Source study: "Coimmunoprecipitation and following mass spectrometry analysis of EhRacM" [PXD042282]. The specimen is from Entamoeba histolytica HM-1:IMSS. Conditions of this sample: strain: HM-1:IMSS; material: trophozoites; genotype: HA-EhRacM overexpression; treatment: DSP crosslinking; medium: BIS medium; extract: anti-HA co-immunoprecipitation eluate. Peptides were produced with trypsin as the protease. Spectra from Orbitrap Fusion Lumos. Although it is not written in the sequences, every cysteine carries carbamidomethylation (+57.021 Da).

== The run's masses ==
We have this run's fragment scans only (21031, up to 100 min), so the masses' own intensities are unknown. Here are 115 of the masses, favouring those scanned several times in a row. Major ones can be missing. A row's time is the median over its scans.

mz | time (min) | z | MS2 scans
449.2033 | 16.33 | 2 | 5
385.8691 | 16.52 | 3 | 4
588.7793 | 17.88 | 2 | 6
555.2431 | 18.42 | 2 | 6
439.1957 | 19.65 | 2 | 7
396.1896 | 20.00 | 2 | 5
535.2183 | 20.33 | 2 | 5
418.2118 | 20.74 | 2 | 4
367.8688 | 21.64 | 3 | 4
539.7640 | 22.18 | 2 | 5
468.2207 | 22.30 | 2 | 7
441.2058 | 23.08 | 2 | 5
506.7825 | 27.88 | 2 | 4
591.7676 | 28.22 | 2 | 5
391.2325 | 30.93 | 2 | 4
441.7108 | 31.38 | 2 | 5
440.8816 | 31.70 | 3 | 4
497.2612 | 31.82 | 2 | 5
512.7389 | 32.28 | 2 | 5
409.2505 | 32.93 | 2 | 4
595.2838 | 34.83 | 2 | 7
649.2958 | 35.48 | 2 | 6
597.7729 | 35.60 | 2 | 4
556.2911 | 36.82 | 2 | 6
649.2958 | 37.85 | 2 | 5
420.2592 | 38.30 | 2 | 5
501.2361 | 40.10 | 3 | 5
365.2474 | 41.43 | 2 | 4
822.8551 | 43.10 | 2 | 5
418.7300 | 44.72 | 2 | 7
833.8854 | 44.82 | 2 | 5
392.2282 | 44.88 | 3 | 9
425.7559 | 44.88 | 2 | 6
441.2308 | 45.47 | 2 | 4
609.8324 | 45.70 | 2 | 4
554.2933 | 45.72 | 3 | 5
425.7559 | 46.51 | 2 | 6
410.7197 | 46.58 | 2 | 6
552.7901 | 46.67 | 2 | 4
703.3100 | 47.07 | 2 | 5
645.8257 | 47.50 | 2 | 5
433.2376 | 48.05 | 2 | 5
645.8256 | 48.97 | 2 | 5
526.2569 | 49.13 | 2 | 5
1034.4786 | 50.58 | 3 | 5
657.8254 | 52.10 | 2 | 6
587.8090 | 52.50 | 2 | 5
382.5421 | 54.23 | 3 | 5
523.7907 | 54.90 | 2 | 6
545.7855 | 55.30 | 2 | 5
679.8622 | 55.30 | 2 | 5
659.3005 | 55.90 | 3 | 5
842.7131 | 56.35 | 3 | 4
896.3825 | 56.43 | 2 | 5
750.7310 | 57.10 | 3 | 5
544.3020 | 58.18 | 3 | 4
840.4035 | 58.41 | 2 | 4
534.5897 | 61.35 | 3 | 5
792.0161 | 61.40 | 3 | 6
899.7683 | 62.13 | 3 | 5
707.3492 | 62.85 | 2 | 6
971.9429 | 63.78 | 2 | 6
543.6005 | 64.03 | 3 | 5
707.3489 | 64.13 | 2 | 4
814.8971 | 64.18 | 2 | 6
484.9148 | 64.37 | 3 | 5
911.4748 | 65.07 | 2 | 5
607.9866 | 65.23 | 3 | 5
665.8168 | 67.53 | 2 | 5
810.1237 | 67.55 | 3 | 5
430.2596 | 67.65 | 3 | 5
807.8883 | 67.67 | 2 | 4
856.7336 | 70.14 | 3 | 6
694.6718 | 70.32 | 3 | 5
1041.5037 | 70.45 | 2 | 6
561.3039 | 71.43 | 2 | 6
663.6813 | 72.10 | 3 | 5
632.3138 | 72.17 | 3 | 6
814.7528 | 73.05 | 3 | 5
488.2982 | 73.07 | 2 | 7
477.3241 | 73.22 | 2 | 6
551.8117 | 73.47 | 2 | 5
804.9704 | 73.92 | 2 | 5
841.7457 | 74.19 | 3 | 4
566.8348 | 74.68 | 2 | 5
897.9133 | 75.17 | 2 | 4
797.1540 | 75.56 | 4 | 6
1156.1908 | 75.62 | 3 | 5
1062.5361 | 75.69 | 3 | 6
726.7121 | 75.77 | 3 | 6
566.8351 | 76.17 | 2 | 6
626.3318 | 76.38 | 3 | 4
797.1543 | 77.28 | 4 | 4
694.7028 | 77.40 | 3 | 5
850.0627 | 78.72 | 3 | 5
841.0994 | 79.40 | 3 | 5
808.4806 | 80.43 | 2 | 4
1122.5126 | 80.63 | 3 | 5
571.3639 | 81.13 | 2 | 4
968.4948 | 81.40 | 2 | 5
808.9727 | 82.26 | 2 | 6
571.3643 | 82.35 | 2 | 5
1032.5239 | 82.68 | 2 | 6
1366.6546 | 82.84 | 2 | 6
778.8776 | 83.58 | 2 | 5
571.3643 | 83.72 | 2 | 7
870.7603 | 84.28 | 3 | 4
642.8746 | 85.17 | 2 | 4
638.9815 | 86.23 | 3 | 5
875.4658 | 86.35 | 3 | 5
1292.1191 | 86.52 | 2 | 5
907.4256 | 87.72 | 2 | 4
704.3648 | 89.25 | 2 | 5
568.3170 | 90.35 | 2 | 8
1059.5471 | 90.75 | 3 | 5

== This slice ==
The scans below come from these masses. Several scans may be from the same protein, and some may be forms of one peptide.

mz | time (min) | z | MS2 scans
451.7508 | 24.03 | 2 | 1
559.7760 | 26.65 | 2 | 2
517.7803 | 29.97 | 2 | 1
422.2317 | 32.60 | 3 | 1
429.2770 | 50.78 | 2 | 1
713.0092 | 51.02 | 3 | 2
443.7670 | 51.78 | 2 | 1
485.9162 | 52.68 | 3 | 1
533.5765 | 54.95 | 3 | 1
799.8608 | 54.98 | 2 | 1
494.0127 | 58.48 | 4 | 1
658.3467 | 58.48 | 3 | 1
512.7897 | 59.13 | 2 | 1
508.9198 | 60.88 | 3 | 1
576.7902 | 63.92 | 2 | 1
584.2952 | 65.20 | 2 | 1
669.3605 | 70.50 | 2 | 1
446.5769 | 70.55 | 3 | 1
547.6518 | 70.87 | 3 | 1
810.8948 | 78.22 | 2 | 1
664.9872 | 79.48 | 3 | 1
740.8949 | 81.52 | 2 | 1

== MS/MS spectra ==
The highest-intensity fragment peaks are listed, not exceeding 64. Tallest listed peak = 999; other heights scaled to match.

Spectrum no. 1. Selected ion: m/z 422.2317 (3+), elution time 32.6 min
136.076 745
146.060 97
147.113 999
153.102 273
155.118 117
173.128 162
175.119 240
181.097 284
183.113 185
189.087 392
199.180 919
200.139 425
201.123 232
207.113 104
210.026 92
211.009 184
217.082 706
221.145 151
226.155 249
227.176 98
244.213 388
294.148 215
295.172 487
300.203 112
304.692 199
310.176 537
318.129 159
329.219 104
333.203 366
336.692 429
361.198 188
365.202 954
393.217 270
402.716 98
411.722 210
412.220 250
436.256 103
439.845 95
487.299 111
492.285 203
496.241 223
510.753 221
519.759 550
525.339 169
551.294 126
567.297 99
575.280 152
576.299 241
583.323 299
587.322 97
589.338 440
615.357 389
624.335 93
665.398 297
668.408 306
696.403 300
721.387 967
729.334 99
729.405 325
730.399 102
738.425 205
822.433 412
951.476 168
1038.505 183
Candidates, best first: {"LLSETPKGEYK": "firm, 99%"}
From: TNase-like domain-containing protein (EHI_005150, C4M0A8)
Ion assignments: 136.08 imm. Y, 147.11 y1, 199.18 a2, 227.18 b2, 310.18 y2, 318.13 internal SET, 361.20 y6(2+), 402.72 y7-18(2+), 411.72 y7(2+), 412.22 internal PKGE, 496.24 y4, 510.75 y9-18(2+), 519.76 y9(2+), 567.30 y10-18(2+), 575.28 internal PKGEY, 576.30 y10(2+), 624.34 y5, 721.39 y6, 822.43 y7, 951.48 y8, 1038.51 y9

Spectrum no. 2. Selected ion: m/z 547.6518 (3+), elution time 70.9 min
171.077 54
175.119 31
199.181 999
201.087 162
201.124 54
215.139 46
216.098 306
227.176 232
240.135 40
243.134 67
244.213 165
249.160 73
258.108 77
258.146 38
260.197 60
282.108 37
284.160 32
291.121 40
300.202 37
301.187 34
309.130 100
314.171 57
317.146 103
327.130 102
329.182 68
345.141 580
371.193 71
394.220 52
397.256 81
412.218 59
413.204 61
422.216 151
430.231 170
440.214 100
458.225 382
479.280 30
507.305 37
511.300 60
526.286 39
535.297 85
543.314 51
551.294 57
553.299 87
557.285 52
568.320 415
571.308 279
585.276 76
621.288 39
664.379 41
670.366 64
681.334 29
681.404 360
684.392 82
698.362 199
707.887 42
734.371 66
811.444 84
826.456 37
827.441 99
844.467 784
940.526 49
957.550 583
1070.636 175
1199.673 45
Candidates, best first: {"IISGAEIIYIGNHIK": "firm, 99%"}
From: TNase-like domain-containing protein (EHI_005150, C4M0A8)
Ion assignments: 199.18 a2, 201.09 internal AE, 201.12 internal IS, 215.14 internal EI-28, 216.10 internal SGA, 227.18 b2, 240.14 internal ISG-18, 243.13 internal EI, 258.11 internal GAE, 258.15 internal ISG, 260.20 y2, 309.13 internal GNH, 314.17 internal AEI, 329.18 internal ISGA, 345.14 internal SGAE, 371.19 internal GAEI, 397.26 y3, 422.22 internal IGNH, 479.28 y8(2+), 511.30 y4, 543.31 a6, 551.29 y5-17, 553.30 b6-18, 568.32 y5, 571.31 b6, 681.40 y6, 684.39 b7, 707.89 y13(2+), 827.44 y7-17, 844.47 y7, 940.53 y8-17, 957.55 y8, 1070.64 y9, 1199.67 y10

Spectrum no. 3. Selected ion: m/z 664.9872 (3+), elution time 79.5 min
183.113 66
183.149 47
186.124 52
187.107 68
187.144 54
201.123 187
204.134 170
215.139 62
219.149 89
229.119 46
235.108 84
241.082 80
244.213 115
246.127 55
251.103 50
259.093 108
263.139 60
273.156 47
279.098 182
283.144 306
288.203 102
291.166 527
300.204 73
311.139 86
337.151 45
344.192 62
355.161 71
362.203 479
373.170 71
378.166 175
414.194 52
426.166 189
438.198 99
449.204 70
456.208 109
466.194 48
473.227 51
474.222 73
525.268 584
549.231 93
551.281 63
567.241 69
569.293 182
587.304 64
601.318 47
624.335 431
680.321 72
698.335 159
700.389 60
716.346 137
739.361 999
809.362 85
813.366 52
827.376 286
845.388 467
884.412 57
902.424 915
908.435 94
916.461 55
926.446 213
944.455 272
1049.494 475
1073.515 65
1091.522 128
Candidates, best first: {"EDKTIEEVFYDVYASGK": "firm, 99%"}
From: TNase-like domain-containing protein (EHI_005150, C4M0A8)
Ion assignments: 186.12 y2-18, 187.11 y2-17, 187.14 internal TI-28, 201.12 internal EV-28, 204.13 y2, 215.14 internal TI, 229.12 internal EV, 235.11 internal YA, 241.08 internal EE-18, 251.10 internal YD-28, 259.09 internal EE, 263.14 y5(2+), 273.16 y3-18, 279.10 internal YD, 283.14 internal FY-28, 291.17 y3, 311.14 internal FY, 344.19 y4-18, 355.16 b3-18, 362.20 y4, 373.17 b3, 378.17 internal YDV, 414.19 b7-18(2+), 426.17 internal FYD, 449.20 internal DVYA, 456.21 b4-18, 473.23 internal TIEE, 474.22 b4, 525.27 y5, 569.29 b5-18, 587.30 b5, 624.34 y6, 698.34 b6-18, 716.35 b6, 739.36 y7, 827.38 b7-18, 845.39 b7, 884.41 y8-18, 902.42 y8, 916.46 a8, 926.45 b8-18, 944.46 b8, 1049.49 y9, 1073.52 b9-18, 1091.52 b9

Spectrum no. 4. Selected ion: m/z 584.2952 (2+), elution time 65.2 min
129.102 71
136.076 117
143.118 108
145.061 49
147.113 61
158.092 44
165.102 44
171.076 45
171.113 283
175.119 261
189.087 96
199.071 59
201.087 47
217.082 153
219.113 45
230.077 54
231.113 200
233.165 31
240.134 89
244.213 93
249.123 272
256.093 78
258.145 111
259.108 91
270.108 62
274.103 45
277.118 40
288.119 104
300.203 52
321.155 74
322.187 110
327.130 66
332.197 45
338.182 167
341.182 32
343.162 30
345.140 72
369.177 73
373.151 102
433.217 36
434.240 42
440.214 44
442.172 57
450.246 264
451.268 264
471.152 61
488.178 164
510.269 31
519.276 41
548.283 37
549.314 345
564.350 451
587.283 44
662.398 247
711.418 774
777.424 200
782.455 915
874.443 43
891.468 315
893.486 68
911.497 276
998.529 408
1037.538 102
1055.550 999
Candidates, best first: {"EFNDLVQFR": "firm, 99%"}
From: TNase-like domain-containing protein (EHI_005150, C4M0A8)
Ion assignments: 158.09 y1-17, 175.12 y1, 249.12 a2, 259.11 b2-18, 277.12 b2, 322.19 y2, 343.16 internal NDL, 373.15 b3-18, 433.22 y3-17, 450.25 y3, 488.18 b4-18, 549.31 y4, 662.40 y5, 777.42 y6, 874.44 y7-17, 891.47 y7
Likely also present: LGSEAFIIYR, 2+, precursor 584.82. Ions: 171.11 b2, 258.15 b3, 338.18 y2, 451.27 y3, 564.35 y4, 711.42 y5, 782.46 y6, 911.50 y7, 998.53 y8, 1055.55 y9

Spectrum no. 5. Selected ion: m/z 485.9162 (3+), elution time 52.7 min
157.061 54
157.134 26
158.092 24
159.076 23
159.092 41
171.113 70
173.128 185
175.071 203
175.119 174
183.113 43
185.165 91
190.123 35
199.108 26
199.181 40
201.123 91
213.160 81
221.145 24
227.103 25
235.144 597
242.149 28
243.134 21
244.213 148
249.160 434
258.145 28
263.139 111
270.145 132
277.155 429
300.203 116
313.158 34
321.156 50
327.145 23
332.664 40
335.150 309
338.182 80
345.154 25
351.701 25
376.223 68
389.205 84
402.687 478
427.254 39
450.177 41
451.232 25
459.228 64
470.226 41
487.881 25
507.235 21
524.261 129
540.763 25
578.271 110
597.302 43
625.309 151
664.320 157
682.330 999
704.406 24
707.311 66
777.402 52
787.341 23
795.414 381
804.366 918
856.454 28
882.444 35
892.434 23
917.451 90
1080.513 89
Candidates, best first: {"YVIYIPEKDCR": "firm, 99%"}
From: TNase-like domain-containing protein (EHI_005150, C4M0A8)
Ion assignments: 158.09 y1-17, 175.12 y1, 185.17 internal VI-28, 199.11 internal PE-28, 213.16 internal VI, 227.10 internal PE, 235.14 a2, 249.16 internal IY-28, 258.15 internal EK, 263.14 b2, 277.16 internal IY, 335.15 y2, 345.15 y5-18(2+), 376.22 b3, 402.69 y6(2+), 450.18 y3, 459.23 y7(2+), 470.23 internal PEKD, 540.76 y8(2+), 578.27 y4, 597.30 y9(2+), 707.31 y5, 787.34 y6-17, 804.37 y6, 917.45 y7, 1080.51 y8
Likely also present: SSLGTWYR, 2+, precursor 485.24. Ions: 175.07 b2, 338.18 y2, 524.26 y3, 625.31 y4, 682.33 y5, 795.41 y6, 882.44 y7

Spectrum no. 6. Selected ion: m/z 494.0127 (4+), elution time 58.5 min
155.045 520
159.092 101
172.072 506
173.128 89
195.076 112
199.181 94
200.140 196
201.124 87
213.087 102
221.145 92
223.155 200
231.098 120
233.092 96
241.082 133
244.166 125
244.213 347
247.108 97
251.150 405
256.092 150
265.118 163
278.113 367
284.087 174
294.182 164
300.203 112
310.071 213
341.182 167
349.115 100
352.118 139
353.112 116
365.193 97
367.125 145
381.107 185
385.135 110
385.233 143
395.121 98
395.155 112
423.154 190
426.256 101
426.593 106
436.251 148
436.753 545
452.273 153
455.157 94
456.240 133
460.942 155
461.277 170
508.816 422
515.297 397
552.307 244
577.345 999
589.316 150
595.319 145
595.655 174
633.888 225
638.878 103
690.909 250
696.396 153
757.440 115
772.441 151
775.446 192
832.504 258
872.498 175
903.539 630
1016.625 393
Candidates, best first: {"GNEEYNIHLASVRPVFK": "firm, 99%"}
From: TNase-like domain-containing protein (EHI_005150, C4M0A8)
Ion assignments: 155.05 b2-17, 172.07 b2, 223.16 internal IH-28, 251.15 internal IH, 278.11 internal YN, 284.09 b3-17, 294.18 y2, 365.19 internal NIH, 385.23 y10(3+), 452.27 y8(2+), 460.94 y12(3+), 461.28 y12(3+) isotope, 508.82 y9(2+), 515.30 y13(3+), 577.35 y10(2+), 633.89 y11(2+), 690.91 y12(2+), 772.44 y13(2+), 832.50 y7, 903.54 y8, 1016.63 y9

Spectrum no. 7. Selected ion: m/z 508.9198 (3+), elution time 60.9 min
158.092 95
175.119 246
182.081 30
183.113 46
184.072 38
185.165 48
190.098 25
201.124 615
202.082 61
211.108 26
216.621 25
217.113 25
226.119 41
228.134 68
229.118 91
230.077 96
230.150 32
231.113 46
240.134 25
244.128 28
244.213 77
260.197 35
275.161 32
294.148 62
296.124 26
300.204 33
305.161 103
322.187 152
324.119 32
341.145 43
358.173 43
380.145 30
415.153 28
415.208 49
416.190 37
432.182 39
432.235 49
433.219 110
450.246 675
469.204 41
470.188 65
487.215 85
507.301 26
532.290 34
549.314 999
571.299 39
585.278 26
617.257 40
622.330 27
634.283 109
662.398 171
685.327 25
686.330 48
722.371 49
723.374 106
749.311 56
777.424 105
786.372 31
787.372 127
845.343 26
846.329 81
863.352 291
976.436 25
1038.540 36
Compared with scan 4, the neutral mass is about 357.16 Da heavier. Recurring here: that scan's y1, y2, y3, y4, y5 and y6. Moved by the same mass: scan 4's b2 to 634.28 (b5 here).
Candidates, best first: {"NDKEFNDLVQFR": "firm, 99%"}
From: TNase-like domain-containing protein (EHI_005150, C4M0A8)
Ion assignments: 158.09 y1-17, 175.12 y1, 201.12 internal DL-28, 202.08 a2, 217.11 y3-17(2+), 228.13 internal VQ, 229.12 internal DL, 230.08 b2, 244.13 internal DK, 275.16 y4(2+), 305.16 y2-17, 322.19 y2, 341.15 b3-17, 358.17 b3, 432.18 b7(2+), 432.24 y3-18, 433.22 y3-17, 450.25 y3, 469.20 b4-18, 470.19 b4-17, 487.22 b4, 532.29 y4-17, 549.31 y4, 617.26 b5-17, 634.28 b5, 662.40 y5, 777.42 y6, 845.34 b7-18, 846.33 b7-17, 863.35 b7, 976.44 b8, 1038.54 y8

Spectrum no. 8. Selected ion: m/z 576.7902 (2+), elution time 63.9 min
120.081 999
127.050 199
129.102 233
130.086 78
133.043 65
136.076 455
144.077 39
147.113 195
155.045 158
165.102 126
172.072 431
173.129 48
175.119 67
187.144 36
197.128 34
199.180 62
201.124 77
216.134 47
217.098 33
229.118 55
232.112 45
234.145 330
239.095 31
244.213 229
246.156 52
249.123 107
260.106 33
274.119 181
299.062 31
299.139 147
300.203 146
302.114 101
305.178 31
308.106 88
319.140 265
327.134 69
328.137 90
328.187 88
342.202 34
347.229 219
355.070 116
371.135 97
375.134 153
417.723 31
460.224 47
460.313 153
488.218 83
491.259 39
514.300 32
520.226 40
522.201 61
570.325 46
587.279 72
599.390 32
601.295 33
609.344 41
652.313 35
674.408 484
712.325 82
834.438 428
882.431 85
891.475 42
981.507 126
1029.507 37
Candidates, best first: {"GNFCVDILSK": "firm, 99%"}
From: TNase-like domain-containing protein (EHI_005150, C4M0A8)
Ion assignments: 120.08 imm. F, 129.10 y1-18, 130.09 y1-17, 133.04 imm. C(cam), 144.08 a2, 147.11 y1, 155.05 b2-17, 172.07 b2, 173.13 internal LS-28, 201.12 internal LS, 216.13 y2-18, 229.12 internal DI, 232.11 internal CV-28, 234.15 y2, 260.11 internal CV, 302.11 b3-17, 308.11 internal FC, 319.14 b3, 328.19 internal VDI, 342.20 internal DIL, 347.23 y3, 375.13 internal CVD, 417.72 y7(2+), 460.31 y4, 488.22 internal CVDI, 491.26 y8(2+), 522.20 internal FCVD, 674.41 y6, 834.44 y7, 981.51 y8

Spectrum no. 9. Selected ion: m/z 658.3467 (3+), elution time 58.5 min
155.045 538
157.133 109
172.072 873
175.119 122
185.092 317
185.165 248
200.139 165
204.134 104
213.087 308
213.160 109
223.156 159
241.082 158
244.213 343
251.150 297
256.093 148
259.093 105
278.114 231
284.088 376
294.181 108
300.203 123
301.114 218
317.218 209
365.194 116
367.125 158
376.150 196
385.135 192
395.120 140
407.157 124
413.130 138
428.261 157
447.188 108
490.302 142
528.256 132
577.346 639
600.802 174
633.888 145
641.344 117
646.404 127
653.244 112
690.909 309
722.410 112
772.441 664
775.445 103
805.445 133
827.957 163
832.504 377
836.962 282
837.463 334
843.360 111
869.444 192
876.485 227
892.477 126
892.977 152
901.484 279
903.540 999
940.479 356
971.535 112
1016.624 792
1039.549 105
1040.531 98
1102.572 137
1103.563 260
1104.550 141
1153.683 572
The same neutral mass as scan 6, at another charge and at about the same time. The peaks in common include that scan's y2, y7, y8, y9, y10(2+), y11(2+), y12(2+) and y13(2+).
Candidates, best first: {"GNEEYNIHLASVRPVFK": "firm, 99%"}
From: TNase-like domain-containing protein (EHI_005150, C4M0A8)
Ion assignments: 155.05 b2-17, 172.07 b2, 223.16 internal IH-28, 241.08 internal EE-18, 251.15 internal IH, 259.09 internal EE, 278.11 internal YN, 284.09 b3-17, 294.18 y2, 301.11 b3, 365.19 internal NIH, 407.16 internal EYN, 413.13 b4-17, 490.30 y4, 528.26 internal YNIH, 577.35 y10(2+), 633.89 y11(2+), 646.40 y5, 690.91 y12(2+), 772.44 y13(2+), 827.96 y14-18(2+), 832.50 y7, 836.96 y14(2+), 837.46 y14(2+) isotope, 892.48 y15-18(2+), 892.98 y15-17(2+), 901.48 y15(2+), 903.54 y8, 1016.62 y9, 1153.68 y10
Likely also present: DPYAM[Oxidation]EYIGLK, 2+, precursor 658.32. Ions: 213.09 b2, 317.22 y3, 376.15 b3, 447.19 b4, 722.41 y6, 869.44 y7, 940.48 y8

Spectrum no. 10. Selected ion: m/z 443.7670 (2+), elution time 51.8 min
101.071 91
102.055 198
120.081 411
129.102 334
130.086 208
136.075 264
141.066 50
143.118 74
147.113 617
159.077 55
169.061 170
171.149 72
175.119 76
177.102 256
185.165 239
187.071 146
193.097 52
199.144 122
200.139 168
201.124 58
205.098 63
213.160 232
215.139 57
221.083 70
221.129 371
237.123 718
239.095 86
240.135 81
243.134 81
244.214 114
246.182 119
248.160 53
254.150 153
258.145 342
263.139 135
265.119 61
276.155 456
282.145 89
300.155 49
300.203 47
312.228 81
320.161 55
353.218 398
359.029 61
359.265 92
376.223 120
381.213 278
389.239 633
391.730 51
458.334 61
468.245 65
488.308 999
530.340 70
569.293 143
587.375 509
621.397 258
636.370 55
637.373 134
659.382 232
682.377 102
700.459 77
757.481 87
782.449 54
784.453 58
Candidates, best first: {"EGLVVLEK": "firm, 99%"}
From: TNase-like domain-containing protein (EHI_005150, C4M0A8)
Ion assignments: 102.06 a1, 129.10 y1-18, 130.09 y1-17, 147.11 y1, 159.08 a2, 169.06 b2-18, 171.15 internal VV-28, 185.17 internal LV-28, 187.07 b2, 199.14 internal VV, 213.16 internal LV, 215.14 internal LE-28, 243.13 internal LE, 258.15 y2-18, 276.16 y2, 282.15 b3-18, 300.16 b3, 312.23 internal LVV, 381.21 b4-18, 389.24 y3, 488.31 y4, 587.38 y5, 700.46 y6, 757.48 y7

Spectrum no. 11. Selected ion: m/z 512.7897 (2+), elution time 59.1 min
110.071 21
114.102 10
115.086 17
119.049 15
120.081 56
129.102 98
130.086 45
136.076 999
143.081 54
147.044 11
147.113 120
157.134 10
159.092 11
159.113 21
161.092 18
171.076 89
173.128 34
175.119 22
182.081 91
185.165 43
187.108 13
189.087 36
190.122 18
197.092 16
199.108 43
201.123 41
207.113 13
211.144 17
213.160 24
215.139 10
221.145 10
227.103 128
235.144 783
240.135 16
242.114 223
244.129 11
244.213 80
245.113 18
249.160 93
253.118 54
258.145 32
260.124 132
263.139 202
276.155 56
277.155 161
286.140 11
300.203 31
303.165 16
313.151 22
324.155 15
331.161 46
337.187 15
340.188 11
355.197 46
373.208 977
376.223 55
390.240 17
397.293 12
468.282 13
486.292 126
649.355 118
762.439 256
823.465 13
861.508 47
Relative to scan 5, this peptide measures about 431.16 Da lighter. The peaks in common include scan 5's b2 and b3. Moved by the same mass: scan 5's y4 to 147.11 (y1 here), y5 to 276.16 (y2 here), y6 to 373.21 (y3 here), y7 to 486.29 (y4 here), y8 to 649.36 (y5 here).
Candidates, best first: {"YVIYIPEK": "firm, 99%"}
From: TNase-like domain-containing protein (EHI_005150, C4M0A8)
Ion assignments: 129.10 y1-18, 130.09 y1-17, 136.08 imm. Y, 147.11 y1, 185.17 internal VI-28, 199.11 internal PE-28, 211.14 internal IP, 213.16 internal VI, 227.10 internal PE, 235.14 a2, 249.16 internal IY-28, 258.15 y2-18, 263.14 b2, 276.16 y2, 277.16 internal IY, 340.19 internal IPE, 355.20 y3-18, 373.21 y3, 376.22 b3, 390.24 internal IYI, 468.28 y4-18, 486.29 y4, 649.36 y5, 762.44 y6, 861.51 y7

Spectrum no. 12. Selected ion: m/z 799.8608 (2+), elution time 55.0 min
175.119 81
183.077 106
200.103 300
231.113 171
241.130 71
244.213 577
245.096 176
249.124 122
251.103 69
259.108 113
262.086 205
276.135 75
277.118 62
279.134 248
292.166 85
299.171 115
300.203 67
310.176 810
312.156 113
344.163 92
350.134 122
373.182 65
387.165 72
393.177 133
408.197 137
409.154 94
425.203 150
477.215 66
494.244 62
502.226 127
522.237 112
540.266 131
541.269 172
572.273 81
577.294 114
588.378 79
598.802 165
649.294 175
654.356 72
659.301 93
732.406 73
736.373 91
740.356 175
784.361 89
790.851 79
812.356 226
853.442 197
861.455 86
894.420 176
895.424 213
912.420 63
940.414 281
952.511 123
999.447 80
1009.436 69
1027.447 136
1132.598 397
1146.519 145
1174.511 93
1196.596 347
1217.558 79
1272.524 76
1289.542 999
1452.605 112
Candidates, best first: {"TRDEFYQSFDYK": "firm, 99%"}
From: TNase-like domain-containing protein (EHI_005150, C4M0A8)
Ion assignments: 241.13 b2-17, 292.17 y2-18, 310.18 y2, 350.13 internal SFD, 373.18 b3, 425.20 y3, 502.23 b4, 572.27 y4, 649.29 b5, 659.30 y5, 784.36 a6, 790.85 precursor-18(2+), 812.36 b6, 912.42 a7, 940.41 b7, 999.45 a8, 1009.44 b8-18, 1027.45 b8, 1146.52 a9, 1174.51 b9, 1272.52 b10-17, 1289.54 b10, 1452.61 b11

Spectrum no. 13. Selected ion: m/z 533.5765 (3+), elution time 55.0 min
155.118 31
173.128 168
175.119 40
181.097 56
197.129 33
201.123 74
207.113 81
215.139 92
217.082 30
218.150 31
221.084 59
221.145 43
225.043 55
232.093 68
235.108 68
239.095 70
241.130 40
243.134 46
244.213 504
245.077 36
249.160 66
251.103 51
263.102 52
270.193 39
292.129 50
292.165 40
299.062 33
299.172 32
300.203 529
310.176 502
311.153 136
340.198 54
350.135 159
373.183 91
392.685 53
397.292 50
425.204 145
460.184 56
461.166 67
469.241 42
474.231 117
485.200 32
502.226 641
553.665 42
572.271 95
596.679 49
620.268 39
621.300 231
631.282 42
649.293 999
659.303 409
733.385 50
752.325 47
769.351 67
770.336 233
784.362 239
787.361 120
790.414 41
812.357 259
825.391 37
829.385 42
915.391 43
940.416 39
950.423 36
Same neutral mass as scan 12, at another charge and at about the same time. The peaks in common include that scan's b4, b5, b6, b7, y2, y3, y4 and y5.
Candidates, best first: {"TRDEFYQSFDYK": "firm, 99%"}
From: TNase-like domain-containing protein (EHI_005150, C4M0A8)
Ion assignments: 207.11 internal SF-28, 217.08 internal DE-28, 235.11 internal SF, 241.13 b2-17, 245.08 internal DE, 263.10 internal FD, 292.13 internal YQ, 292.17 y2-18, 310.18 y2, 350.14 internal SFD, 373.18 b3, 425.20 y3, 474.23 a4, 485.20 b4-17, 502.23 b4, 572.27 y4, 621.30 a5, 631.28 b5-18, 649.29 b5, 659.30 y5, 769.35 y6-18, 770.34 y6-17, 784.36 a6, 787.36 y6, 812.36 b6, 940.42 b7, 950.42 y7

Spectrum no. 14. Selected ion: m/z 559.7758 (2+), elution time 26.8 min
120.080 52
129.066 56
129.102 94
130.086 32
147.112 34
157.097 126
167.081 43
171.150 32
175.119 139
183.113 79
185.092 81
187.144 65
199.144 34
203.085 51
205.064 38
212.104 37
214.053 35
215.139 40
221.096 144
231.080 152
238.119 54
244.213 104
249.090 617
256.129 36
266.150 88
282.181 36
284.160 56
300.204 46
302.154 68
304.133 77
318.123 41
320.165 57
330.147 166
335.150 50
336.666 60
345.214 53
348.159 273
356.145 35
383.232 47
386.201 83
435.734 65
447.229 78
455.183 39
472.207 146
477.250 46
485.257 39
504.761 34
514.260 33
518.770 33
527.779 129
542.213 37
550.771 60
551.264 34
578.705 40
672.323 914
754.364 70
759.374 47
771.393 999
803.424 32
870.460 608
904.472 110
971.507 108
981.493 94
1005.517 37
Candidates, best first: {"M[Oxidation]TVVLSHCR": "firm, 99%"}
From: TNase-like domain-containing protein (EHI_005150, C4M0A8)
Ion assignments: 171.15 internal VV-28, 175.12 y1, 185.09 b2-64, 199.14 internal VV, 221.10 a2, 231.08 b2-18, 249.09 b2, 284.16 b3-64, 318.12 y2-17, 320.17 a3, 330.15 b3-18, 335.15 y2, 336.67 y5(2+), 348.16 b3, 386.20 y6(2+), 435.73 y7(2+), 447.23 b4, 455.18 y3-17, 472.21 y3, 477.25 y8-18(2+), 527.78 precursor-64(2+), 542.21 y4-17, 550.77 precursor-18(2+), 551.26 precursor-17(2+), 672.32 y5, 754.36 y6-17, 771.39 y6, 870.46 y7, 971.51 y8

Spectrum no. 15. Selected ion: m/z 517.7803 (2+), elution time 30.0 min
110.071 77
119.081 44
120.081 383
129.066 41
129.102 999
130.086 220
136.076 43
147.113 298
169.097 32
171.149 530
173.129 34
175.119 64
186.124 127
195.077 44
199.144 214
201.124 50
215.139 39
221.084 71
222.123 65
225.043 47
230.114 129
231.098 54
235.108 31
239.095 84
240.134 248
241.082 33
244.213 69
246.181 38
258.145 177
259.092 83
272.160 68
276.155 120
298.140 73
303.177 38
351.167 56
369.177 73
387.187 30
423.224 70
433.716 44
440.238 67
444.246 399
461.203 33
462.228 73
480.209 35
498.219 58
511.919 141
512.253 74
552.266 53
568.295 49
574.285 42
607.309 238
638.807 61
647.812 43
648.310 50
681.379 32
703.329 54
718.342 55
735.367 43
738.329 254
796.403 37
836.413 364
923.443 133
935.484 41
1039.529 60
Candidates, best first: {"VVTQYPAEK": "firm, 99%"}
From: TNase-like domain-containing protein (EHI_005150, C4M0A8)
Ion assignments: 129.10 y1-18, 130.09 y1-17, 136.08 imm. Y, 147.11 y1, 171.15 a2, 199.14 b2, 258.15 y2-18, 276.16 y2, 298.14 internal PAE, 444.25 y4, 461.20 internal YPAE, 574.29 b5-17, 607.31 y5, 718.34 y6-17, 735.37 y6, 836.41 y7, 935.48 y8

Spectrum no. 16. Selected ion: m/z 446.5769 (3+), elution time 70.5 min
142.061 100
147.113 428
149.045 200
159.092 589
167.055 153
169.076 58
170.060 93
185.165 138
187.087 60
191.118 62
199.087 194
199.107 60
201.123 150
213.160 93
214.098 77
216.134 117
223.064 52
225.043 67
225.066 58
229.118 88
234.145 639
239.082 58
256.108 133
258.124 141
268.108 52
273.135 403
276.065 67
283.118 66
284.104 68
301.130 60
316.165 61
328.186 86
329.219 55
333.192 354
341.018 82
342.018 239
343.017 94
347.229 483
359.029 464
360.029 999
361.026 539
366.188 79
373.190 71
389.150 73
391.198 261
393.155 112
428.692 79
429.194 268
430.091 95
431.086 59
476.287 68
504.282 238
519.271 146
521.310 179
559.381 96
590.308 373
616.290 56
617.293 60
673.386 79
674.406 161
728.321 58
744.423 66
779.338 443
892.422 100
Candidates, best first: {"KFDLCDLVLSK": "firm, 99%"}
From: TNase-like domain-containing protein (EHI_005150, C4M0A8)
Ion assignments: 147.11 y1, 216.13 y2-18, 234.15 y2, 328.19 internal DLV, 329.22 y3-18, 347.23 y3, 373.19 b3-18, 389.15 internal DLC, 391.20 b3, 476.29 a4, 504.28 b4, 559.38 y5, 674.41 y6, 779.34 b6, 892.42 b7

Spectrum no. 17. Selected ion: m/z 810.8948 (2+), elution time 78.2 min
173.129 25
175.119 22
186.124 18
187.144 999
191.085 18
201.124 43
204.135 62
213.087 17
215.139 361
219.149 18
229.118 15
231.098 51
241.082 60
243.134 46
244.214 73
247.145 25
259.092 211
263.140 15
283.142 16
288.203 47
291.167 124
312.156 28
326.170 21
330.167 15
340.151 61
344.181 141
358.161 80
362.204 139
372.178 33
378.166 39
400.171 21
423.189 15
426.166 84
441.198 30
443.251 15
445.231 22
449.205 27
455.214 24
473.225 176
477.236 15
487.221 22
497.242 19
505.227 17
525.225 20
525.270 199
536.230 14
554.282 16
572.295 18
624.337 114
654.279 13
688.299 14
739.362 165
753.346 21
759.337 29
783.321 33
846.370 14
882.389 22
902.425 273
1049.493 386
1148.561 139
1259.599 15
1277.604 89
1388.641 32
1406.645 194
Relative to scan 3, the neutral mass is about 372.16 Da lighter. Shared peaks include that scan's y2, y3, y4, y5, y6, y7, y8 and y9. Shifted by that mass: scan 3's b5 to 215.14 (b2 here), b6 to 344.18 (b3 here), b7 to 473.23 (b4 here), b8 to 572.30 (b5 here).
Candidates, best first: {"TIEEVFYDVYASGK": "firm, 99%"}
From: TNase-like domain-containing protein (EHI_005150, C4M0A8)
Ion assignments: 186.12 y2-18, 187.14 a2, 201.12 internal EV-28, 204.14 y2, 215.14 b2, 219.15 internal VF-28, 229.12 internal EV, 231.10 internal EE-28, 241.08 internal EE-18, 243.13 internal IE, 247.15 internal VF, 259.09 internal EE, 263.14 internal VY, 291.17 y3, 326.17 b3-18, 340.15 internal EEV-18, 344.18 b3, 358.16 internal EEV, 362.20 y4, 372.18 internal IEE, 378.17 internal YDV, 426.17 internal FYD, 445.23 a4, 449.21 internal DVYA, 455.21 b4-18, 473.23 b4, 505.23 internal EEVF, 525.27 y5, 554.28 b5-18, 572.30 b5, 624.34 y6, 739.36 y7, 902.43 y8, 1049.49 y9, 1148.56 y10, 1277.60 y11, 1388.64 y12-18, 1406.65 y12

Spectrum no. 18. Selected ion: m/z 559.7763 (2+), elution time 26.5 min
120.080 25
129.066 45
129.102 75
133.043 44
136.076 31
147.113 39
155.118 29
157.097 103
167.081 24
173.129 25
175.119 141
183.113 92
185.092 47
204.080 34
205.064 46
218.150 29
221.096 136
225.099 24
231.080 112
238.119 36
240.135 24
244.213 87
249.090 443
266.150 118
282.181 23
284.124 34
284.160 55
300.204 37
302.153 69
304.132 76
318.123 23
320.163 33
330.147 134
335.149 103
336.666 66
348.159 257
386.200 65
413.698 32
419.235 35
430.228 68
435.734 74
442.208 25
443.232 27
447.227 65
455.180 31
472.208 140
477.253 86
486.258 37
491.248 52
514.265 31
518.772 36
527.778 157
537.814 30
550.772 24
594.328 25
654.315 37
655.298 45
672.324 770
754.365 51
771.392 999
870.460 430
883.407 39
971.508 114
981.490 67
The same precursor as scan 14 and at about the same time. Recurring here: scan 14's y3, y5, y5(2+), y6, y6(2+), y7, y7(2+) and y8.
Candidates, best first: {"M[Oxidation]TVVLSHCR": "firm, 99%"}
From: TNase-like domain-containing protein (EHI_005150, C4M0A8)
Ion assignments: 133.04 imm. C(cam), 175.12 y1, 185.09 b2-64, 221.10 a2, 225.10 internal SH, 231.08 b2-18, 249.09 b2, 284.16 b3-64, 318.12 y2-17, 320.16 a3, 330.15 b3-18, 335.15 y2, 336.67 y5(2+), 348.16 b3, 386.20 y6(2+), 419.24 a4, 435.73 y7(2+), 447.23 b4, 455.18 y3-17, 472.21 y3, 477.25 y8-18(2+), 486.26 y8(2+), 527.78 precursor-64(2+), 550.77 precursor-18(2+), 654.32 y5-18, 655.30 y5-17, 672.32 y5, 754.37 y6-17, 771.39 y6, 870.46 y7, 971.51 y8

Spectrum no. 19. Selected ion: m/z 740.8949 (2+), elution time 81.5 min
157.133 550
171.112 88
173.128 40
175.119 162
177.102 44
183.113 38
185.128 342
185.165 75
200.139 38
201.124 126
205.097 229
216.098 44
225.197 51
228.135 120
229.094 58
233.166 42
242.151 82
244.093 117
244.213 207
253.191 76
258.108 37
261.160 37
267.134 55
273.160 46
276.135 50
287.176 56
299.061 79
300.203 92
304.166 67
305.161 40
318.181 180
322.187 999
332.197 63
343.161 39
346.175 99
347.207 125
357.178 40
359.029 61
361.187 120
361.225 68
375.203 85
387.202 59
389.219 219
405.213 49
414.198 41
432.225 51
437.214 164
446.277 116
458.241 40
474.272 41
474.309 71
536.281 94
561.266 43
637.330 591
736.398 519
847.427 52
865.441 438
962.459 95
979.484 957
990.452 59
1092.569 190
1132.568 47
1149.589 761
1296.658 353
Candidates, best first: {"ALFGLNEVTVDFR": "firm, 99%"}
From: TNase-like domain-containing protein (EHI_005150, C4M0A8)
Ion assignments: 157.13 a2, 171.11 internal GL, 173.13 internal VT-28, 175.12 y1, 177.10 internal FG-28, 183.11 internal VT-18, 185.13 b2, 200.14 internal LN-28, 201.12 internal VT, 205.10 internal FG, 216.10 internal NE-28, 228.14 internal LN, 233.17 internal LF-28, 244.09 internal NE, 261.16 internal LF, 305.16 y2-17, 318.18 internal LFG, 322.19 y2, 332.20 b3, 343.16 internal NEV, 357.18 internal LNE, 361.23 a4, 389.22 b4, 414.20 internal GLNE, 432.23 internal FGLN, 437.21 y3, 536.28 y4, 637.33 y5, 736.40 y6, 847.43 y7-18, 865.44 y7, 962.46 y8-17, 979.48 y8, 1092.57 y9, 1132.57 y10-17, 1149.59 y10, 1296.66 y11

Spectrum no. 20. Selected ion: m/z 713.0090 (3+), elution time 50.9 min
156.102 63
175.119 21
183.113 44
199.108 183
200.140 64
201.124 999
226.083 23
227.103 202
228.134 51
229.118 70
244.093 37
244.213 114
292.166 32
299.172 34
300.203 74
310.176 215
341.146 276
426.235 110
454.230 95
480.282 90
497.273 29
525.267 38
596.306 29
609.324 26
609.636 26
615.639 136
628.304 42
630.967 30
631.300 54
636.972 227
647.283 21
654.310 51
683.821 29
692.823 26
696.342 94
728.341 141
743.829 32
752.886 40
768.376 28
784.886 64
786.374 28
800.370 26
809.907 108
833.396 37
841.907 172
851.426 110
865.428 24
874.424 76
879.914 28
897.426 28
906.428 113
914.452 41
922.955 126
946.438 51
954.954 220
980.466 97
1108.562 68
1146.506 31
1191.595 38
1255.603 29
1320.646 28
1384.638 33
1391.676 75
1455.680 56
Candidates, best first: {"DIPENIAEM[Oxidation]KENQEGIYK": "firm, 99%"}
From: TNase-like domain-containing protein (EHI_005150, C4M0A8)
Ion assignments: 199.11 internal PE-28, 200.14 internal NI-28, 201.12 a2, 226.08 internal EN-18, 227.10 internal PE, 228.13 internal NI, 229.12 b2, 244.09 internal EN, 292.17 y2-18, 299.17 internal NIA, 310.18 y2, 341.15 internal PEN, 454.23 internal IPEN, 480.28 y4, 525.27 internal PENIA, 596.31 y10-64(2+), 609.32 y5, 628.30 y10(2+), 636.97 y16(3+), 654.31 internal PENIAE, 683.82 y11-18(2+), 692.82 y11(2+), 696.34 y12-64(2+), 728.34 y12(2+), 752.89 y13-64(2+), 784.89 y13(2+), 809.91 y14-64(2+), 833.40 y14-17(2+), 841.91 y14(2+), 851.43 y7, 874.42 y15-64(2+), 897.43 y15-18(2+), 906.43 y15(2+), 922.96 y16-64(2+), 946.44 y16-17(2+), 954.95 y16(2+), 980.47 y8, 1108.56 y9, 1191.60 y10-64, 1255.60 y10, 1320.65 y11-64, 1384.64 y11, 1391.68 y12-64, 1455.68 y12

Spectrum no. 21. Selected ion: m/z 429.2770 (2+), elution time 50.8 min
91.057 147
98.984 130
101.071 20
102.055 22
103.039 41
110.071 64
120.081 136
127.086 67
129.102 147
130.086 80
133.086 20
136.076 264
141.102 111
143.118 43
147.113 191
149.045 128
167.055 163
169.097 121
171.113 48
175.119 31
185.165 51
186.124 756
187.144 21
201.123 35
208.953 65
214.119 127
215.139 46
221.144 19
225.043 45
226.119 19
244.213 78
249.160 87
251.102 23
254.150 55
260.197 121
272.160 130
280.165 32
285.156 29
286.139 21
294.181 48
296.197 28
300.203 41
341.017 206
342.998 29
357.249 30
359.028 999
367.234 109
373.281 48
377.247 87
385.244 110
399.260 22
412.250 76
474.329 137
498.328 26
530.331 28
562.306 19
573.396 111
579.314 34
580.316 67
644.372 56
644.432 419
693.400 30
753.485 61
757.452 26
Candidates, best first: {"NVAVTLIK": "firm, 99%"}
From: TNase-like domain-containing protein (EHI_005150, C4M0A8)
Ion assignments: 129.10 y1-18, 130.09 y1-17, 147.11 y1, 186.12 a2, 214.12 b2, 254.15 internal AVT-18, 260.20 y2, 272.16 internal AVT, 285.16 b3, 373.28 y3, 385.24 internal AVTL, 474.33 y4, 573.40 y5, 644.43 y6

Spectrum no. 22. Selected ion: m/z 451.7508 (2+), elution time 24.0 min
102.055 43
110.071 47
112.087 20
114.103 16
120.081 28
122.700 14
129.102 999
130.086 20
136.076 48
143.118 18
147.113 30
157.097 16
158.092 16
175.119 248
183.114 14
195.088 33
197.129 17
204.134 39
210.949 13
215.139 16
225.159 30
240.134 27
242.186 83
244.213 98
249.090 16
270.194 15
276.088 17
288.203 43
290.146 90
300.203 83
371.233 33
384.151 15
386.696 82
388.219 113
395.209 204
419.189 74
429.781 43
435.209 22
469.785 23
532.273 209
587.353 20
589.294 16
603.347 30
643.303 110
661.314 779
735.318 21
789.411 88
Candidates, best first: {"LKELEDR": "firm, 99%"}
From: TNase-like domain-containing protein (EHI_005150, C4M0A8)
Ion assignments: 102.06 imm. E, 112.09 imm. R-17, 158.09 y1-17, 175.12 y1, 225.16 b2-17, 242.19 b2, 290.15 y2, 371.23 b3, 386.70 y6-17(2+), 395.21 y6(2+), 419.19 y3, 532.27 y4, 643.30 y5-18, 661.31 y5, 789.41 y6

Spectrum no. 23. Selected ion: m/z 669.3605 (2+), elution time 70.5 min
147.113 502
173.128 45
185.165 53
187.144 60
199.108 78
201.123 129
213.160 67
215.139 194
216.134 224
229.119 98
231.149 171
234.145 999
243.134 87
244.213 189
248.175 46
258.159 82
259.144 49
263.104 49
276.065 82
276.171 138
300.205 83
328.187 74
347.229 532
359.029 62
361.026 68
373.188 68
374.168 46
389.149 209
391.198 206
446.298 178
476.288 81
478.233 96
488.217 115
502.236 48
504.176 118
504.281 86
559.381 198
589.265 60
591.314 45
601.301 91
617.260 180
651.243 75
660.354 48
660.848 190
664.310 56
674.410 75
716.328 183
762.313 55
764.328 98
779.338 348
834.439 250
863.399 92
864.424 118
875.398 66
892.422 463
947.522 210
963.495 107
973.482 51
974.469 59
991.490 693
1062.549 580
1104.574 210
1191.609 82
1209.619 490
Same neutral mass as scan 16, in a different charge state and at about the same time. Shared peaks include scan 16's b4, b6, b7, y1, y2, y3, y5 and y6.
Candidates, best first: {"KFDLCDLVLSK": "firm, 99%"}
From: TNase-like domain-containing protein (EHI_005150, C4M0A8)
Ion assignments: 147.11 y1, 173.13 internal LS-28, 185.17 internal LV-28, 201.12 internal LS, 213.16 internal LV, 216.13 y2-18, 229.12 internal DL, 234.15 y2, 248.18 a2, 258.16 b2-18, 259.14 b2-17, 263.10 internal FD, 276.07 internal CD, 276.17 b2, 328.19 internal DLV, 347.23 y3, 373.19 b3-18, 374.17 b3-17, 389.15 internal DLC, 391.20 b3, 446.30 y4, 476.29 a4, 488.22 internal CDLV, 502.24 internal LCDL, 504.18 internal DLCD, 504.28 b4, 559.38 y5, 660.35 precursor-18(2+), 660.85 precursor-17(2+), 664.31 b5, 674.41 y6, 762.31 b6-17, 779.34 b6, 834.44 y7, 864.42 a7, 875.40 b7-17, 892.42 b7, 947.52 y8, 963.50 a8, 973.48 b8-18, 974.47 b8-17, 991.49 b8, 1062.55 y9, 1104.57 b9, 1191.61 b10, 1209.62 y10

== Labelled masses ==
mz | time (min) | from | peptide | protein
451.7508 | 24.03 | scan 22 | LKELEDR | TNase-like domain-containing protein (C4M0A8)
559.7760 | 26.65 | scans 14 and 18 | M[Oxidation]TVVLSHCR | TNase-like domain-containing protein (C4M0A8)
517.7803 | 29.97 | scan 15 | VVTQYPAEK | TNase-like domain-containing protein (C4M0A8)
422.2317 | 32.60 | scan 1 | LLSETPKGEYK | TNase-like domain-containing protein (C4M0A8)
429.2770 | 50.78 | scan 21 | NVAVTLIK | TNase-like domain-containing protein (C4M0A8)
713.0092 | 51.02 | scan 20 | DIPENIAEM[Oxidation]KENQEGIYK | TNase-like domain-containing protein (C4M0A8)
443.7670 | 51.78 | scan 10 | EGLVVLEK | TNase-like domain-containing protein (C4M0A8)
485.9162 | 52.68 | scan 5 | YVIYIPEKDCR | TNase-like domain-containing protein (C4M0A8)
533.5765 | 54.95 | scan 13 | TRDEFYQSFDYK | TNase-like domain-containing protein (C4M0A8)
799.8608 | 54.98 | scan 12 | TRDEFYQSFDYK | TNase-like domain-containing protein (C4M0A8)
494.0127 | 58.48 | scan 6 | GNEEYNIHLASVRPVFK | TNase-like domain-containing protein (C4M0A8)
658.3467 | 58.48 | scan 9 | GNEEYNIHLASVRPVFK | TNase-like domain-containing protein (C4M0A8)
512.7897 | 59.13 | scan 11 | YVIYIPEK | TNase-like domain-containing protein (C4M0A8)
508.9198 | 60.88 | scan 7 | NDKEFNDLVQFR | TNase-like domain-containing protein (C4M0A8)
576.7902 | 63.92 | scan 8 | GNFCVDILSK | TNase-like domain-containing protein (C4M0A8)
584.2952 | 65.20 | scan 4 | EFNDLVQFR | TNase-like domain-containing protein (C4M0A8)
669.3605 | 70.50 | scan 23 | KFDLCDLVLSK | TNase-like domain-containing protein (C4M0A8)
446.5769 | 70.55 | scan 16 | KFDLCDLVLSK | TNase-like domain-containing protein (C4M0A8)
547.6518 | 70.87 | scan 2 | IISGAEIIYIGNHIK | TNase-like domain-containing protein (C4M0A8)
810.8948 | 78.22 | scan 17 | TIEEVFYDVYASGK | TNase-like domain-containing protein (C4M0A8)
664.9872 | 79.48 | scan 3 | EDKTIEEVFYDVYASGK | TNase-like domain-containing protein (C4M0A8)
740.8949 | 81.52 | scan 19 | ALFGLNEVTVDFR | TNase-like domain-containing protein (C4M0A8)

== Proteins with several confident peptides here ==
- Scans 1, 2, 3, 4, 5, 6, 7, 8, 9, 10, 11, 12, 13, 14, 15, 16, 17, 18, 19, 20, 21, 22 and 23: 19 peptides of TNase-like domain-containing protein (EHI_005150, C4M0A8). These scans cover residues 335-341, 347-361, 365-381, 383-394, 421-476, 479-487, 513-532, 555-567, 572-592 and 601-618 of its 861 residues.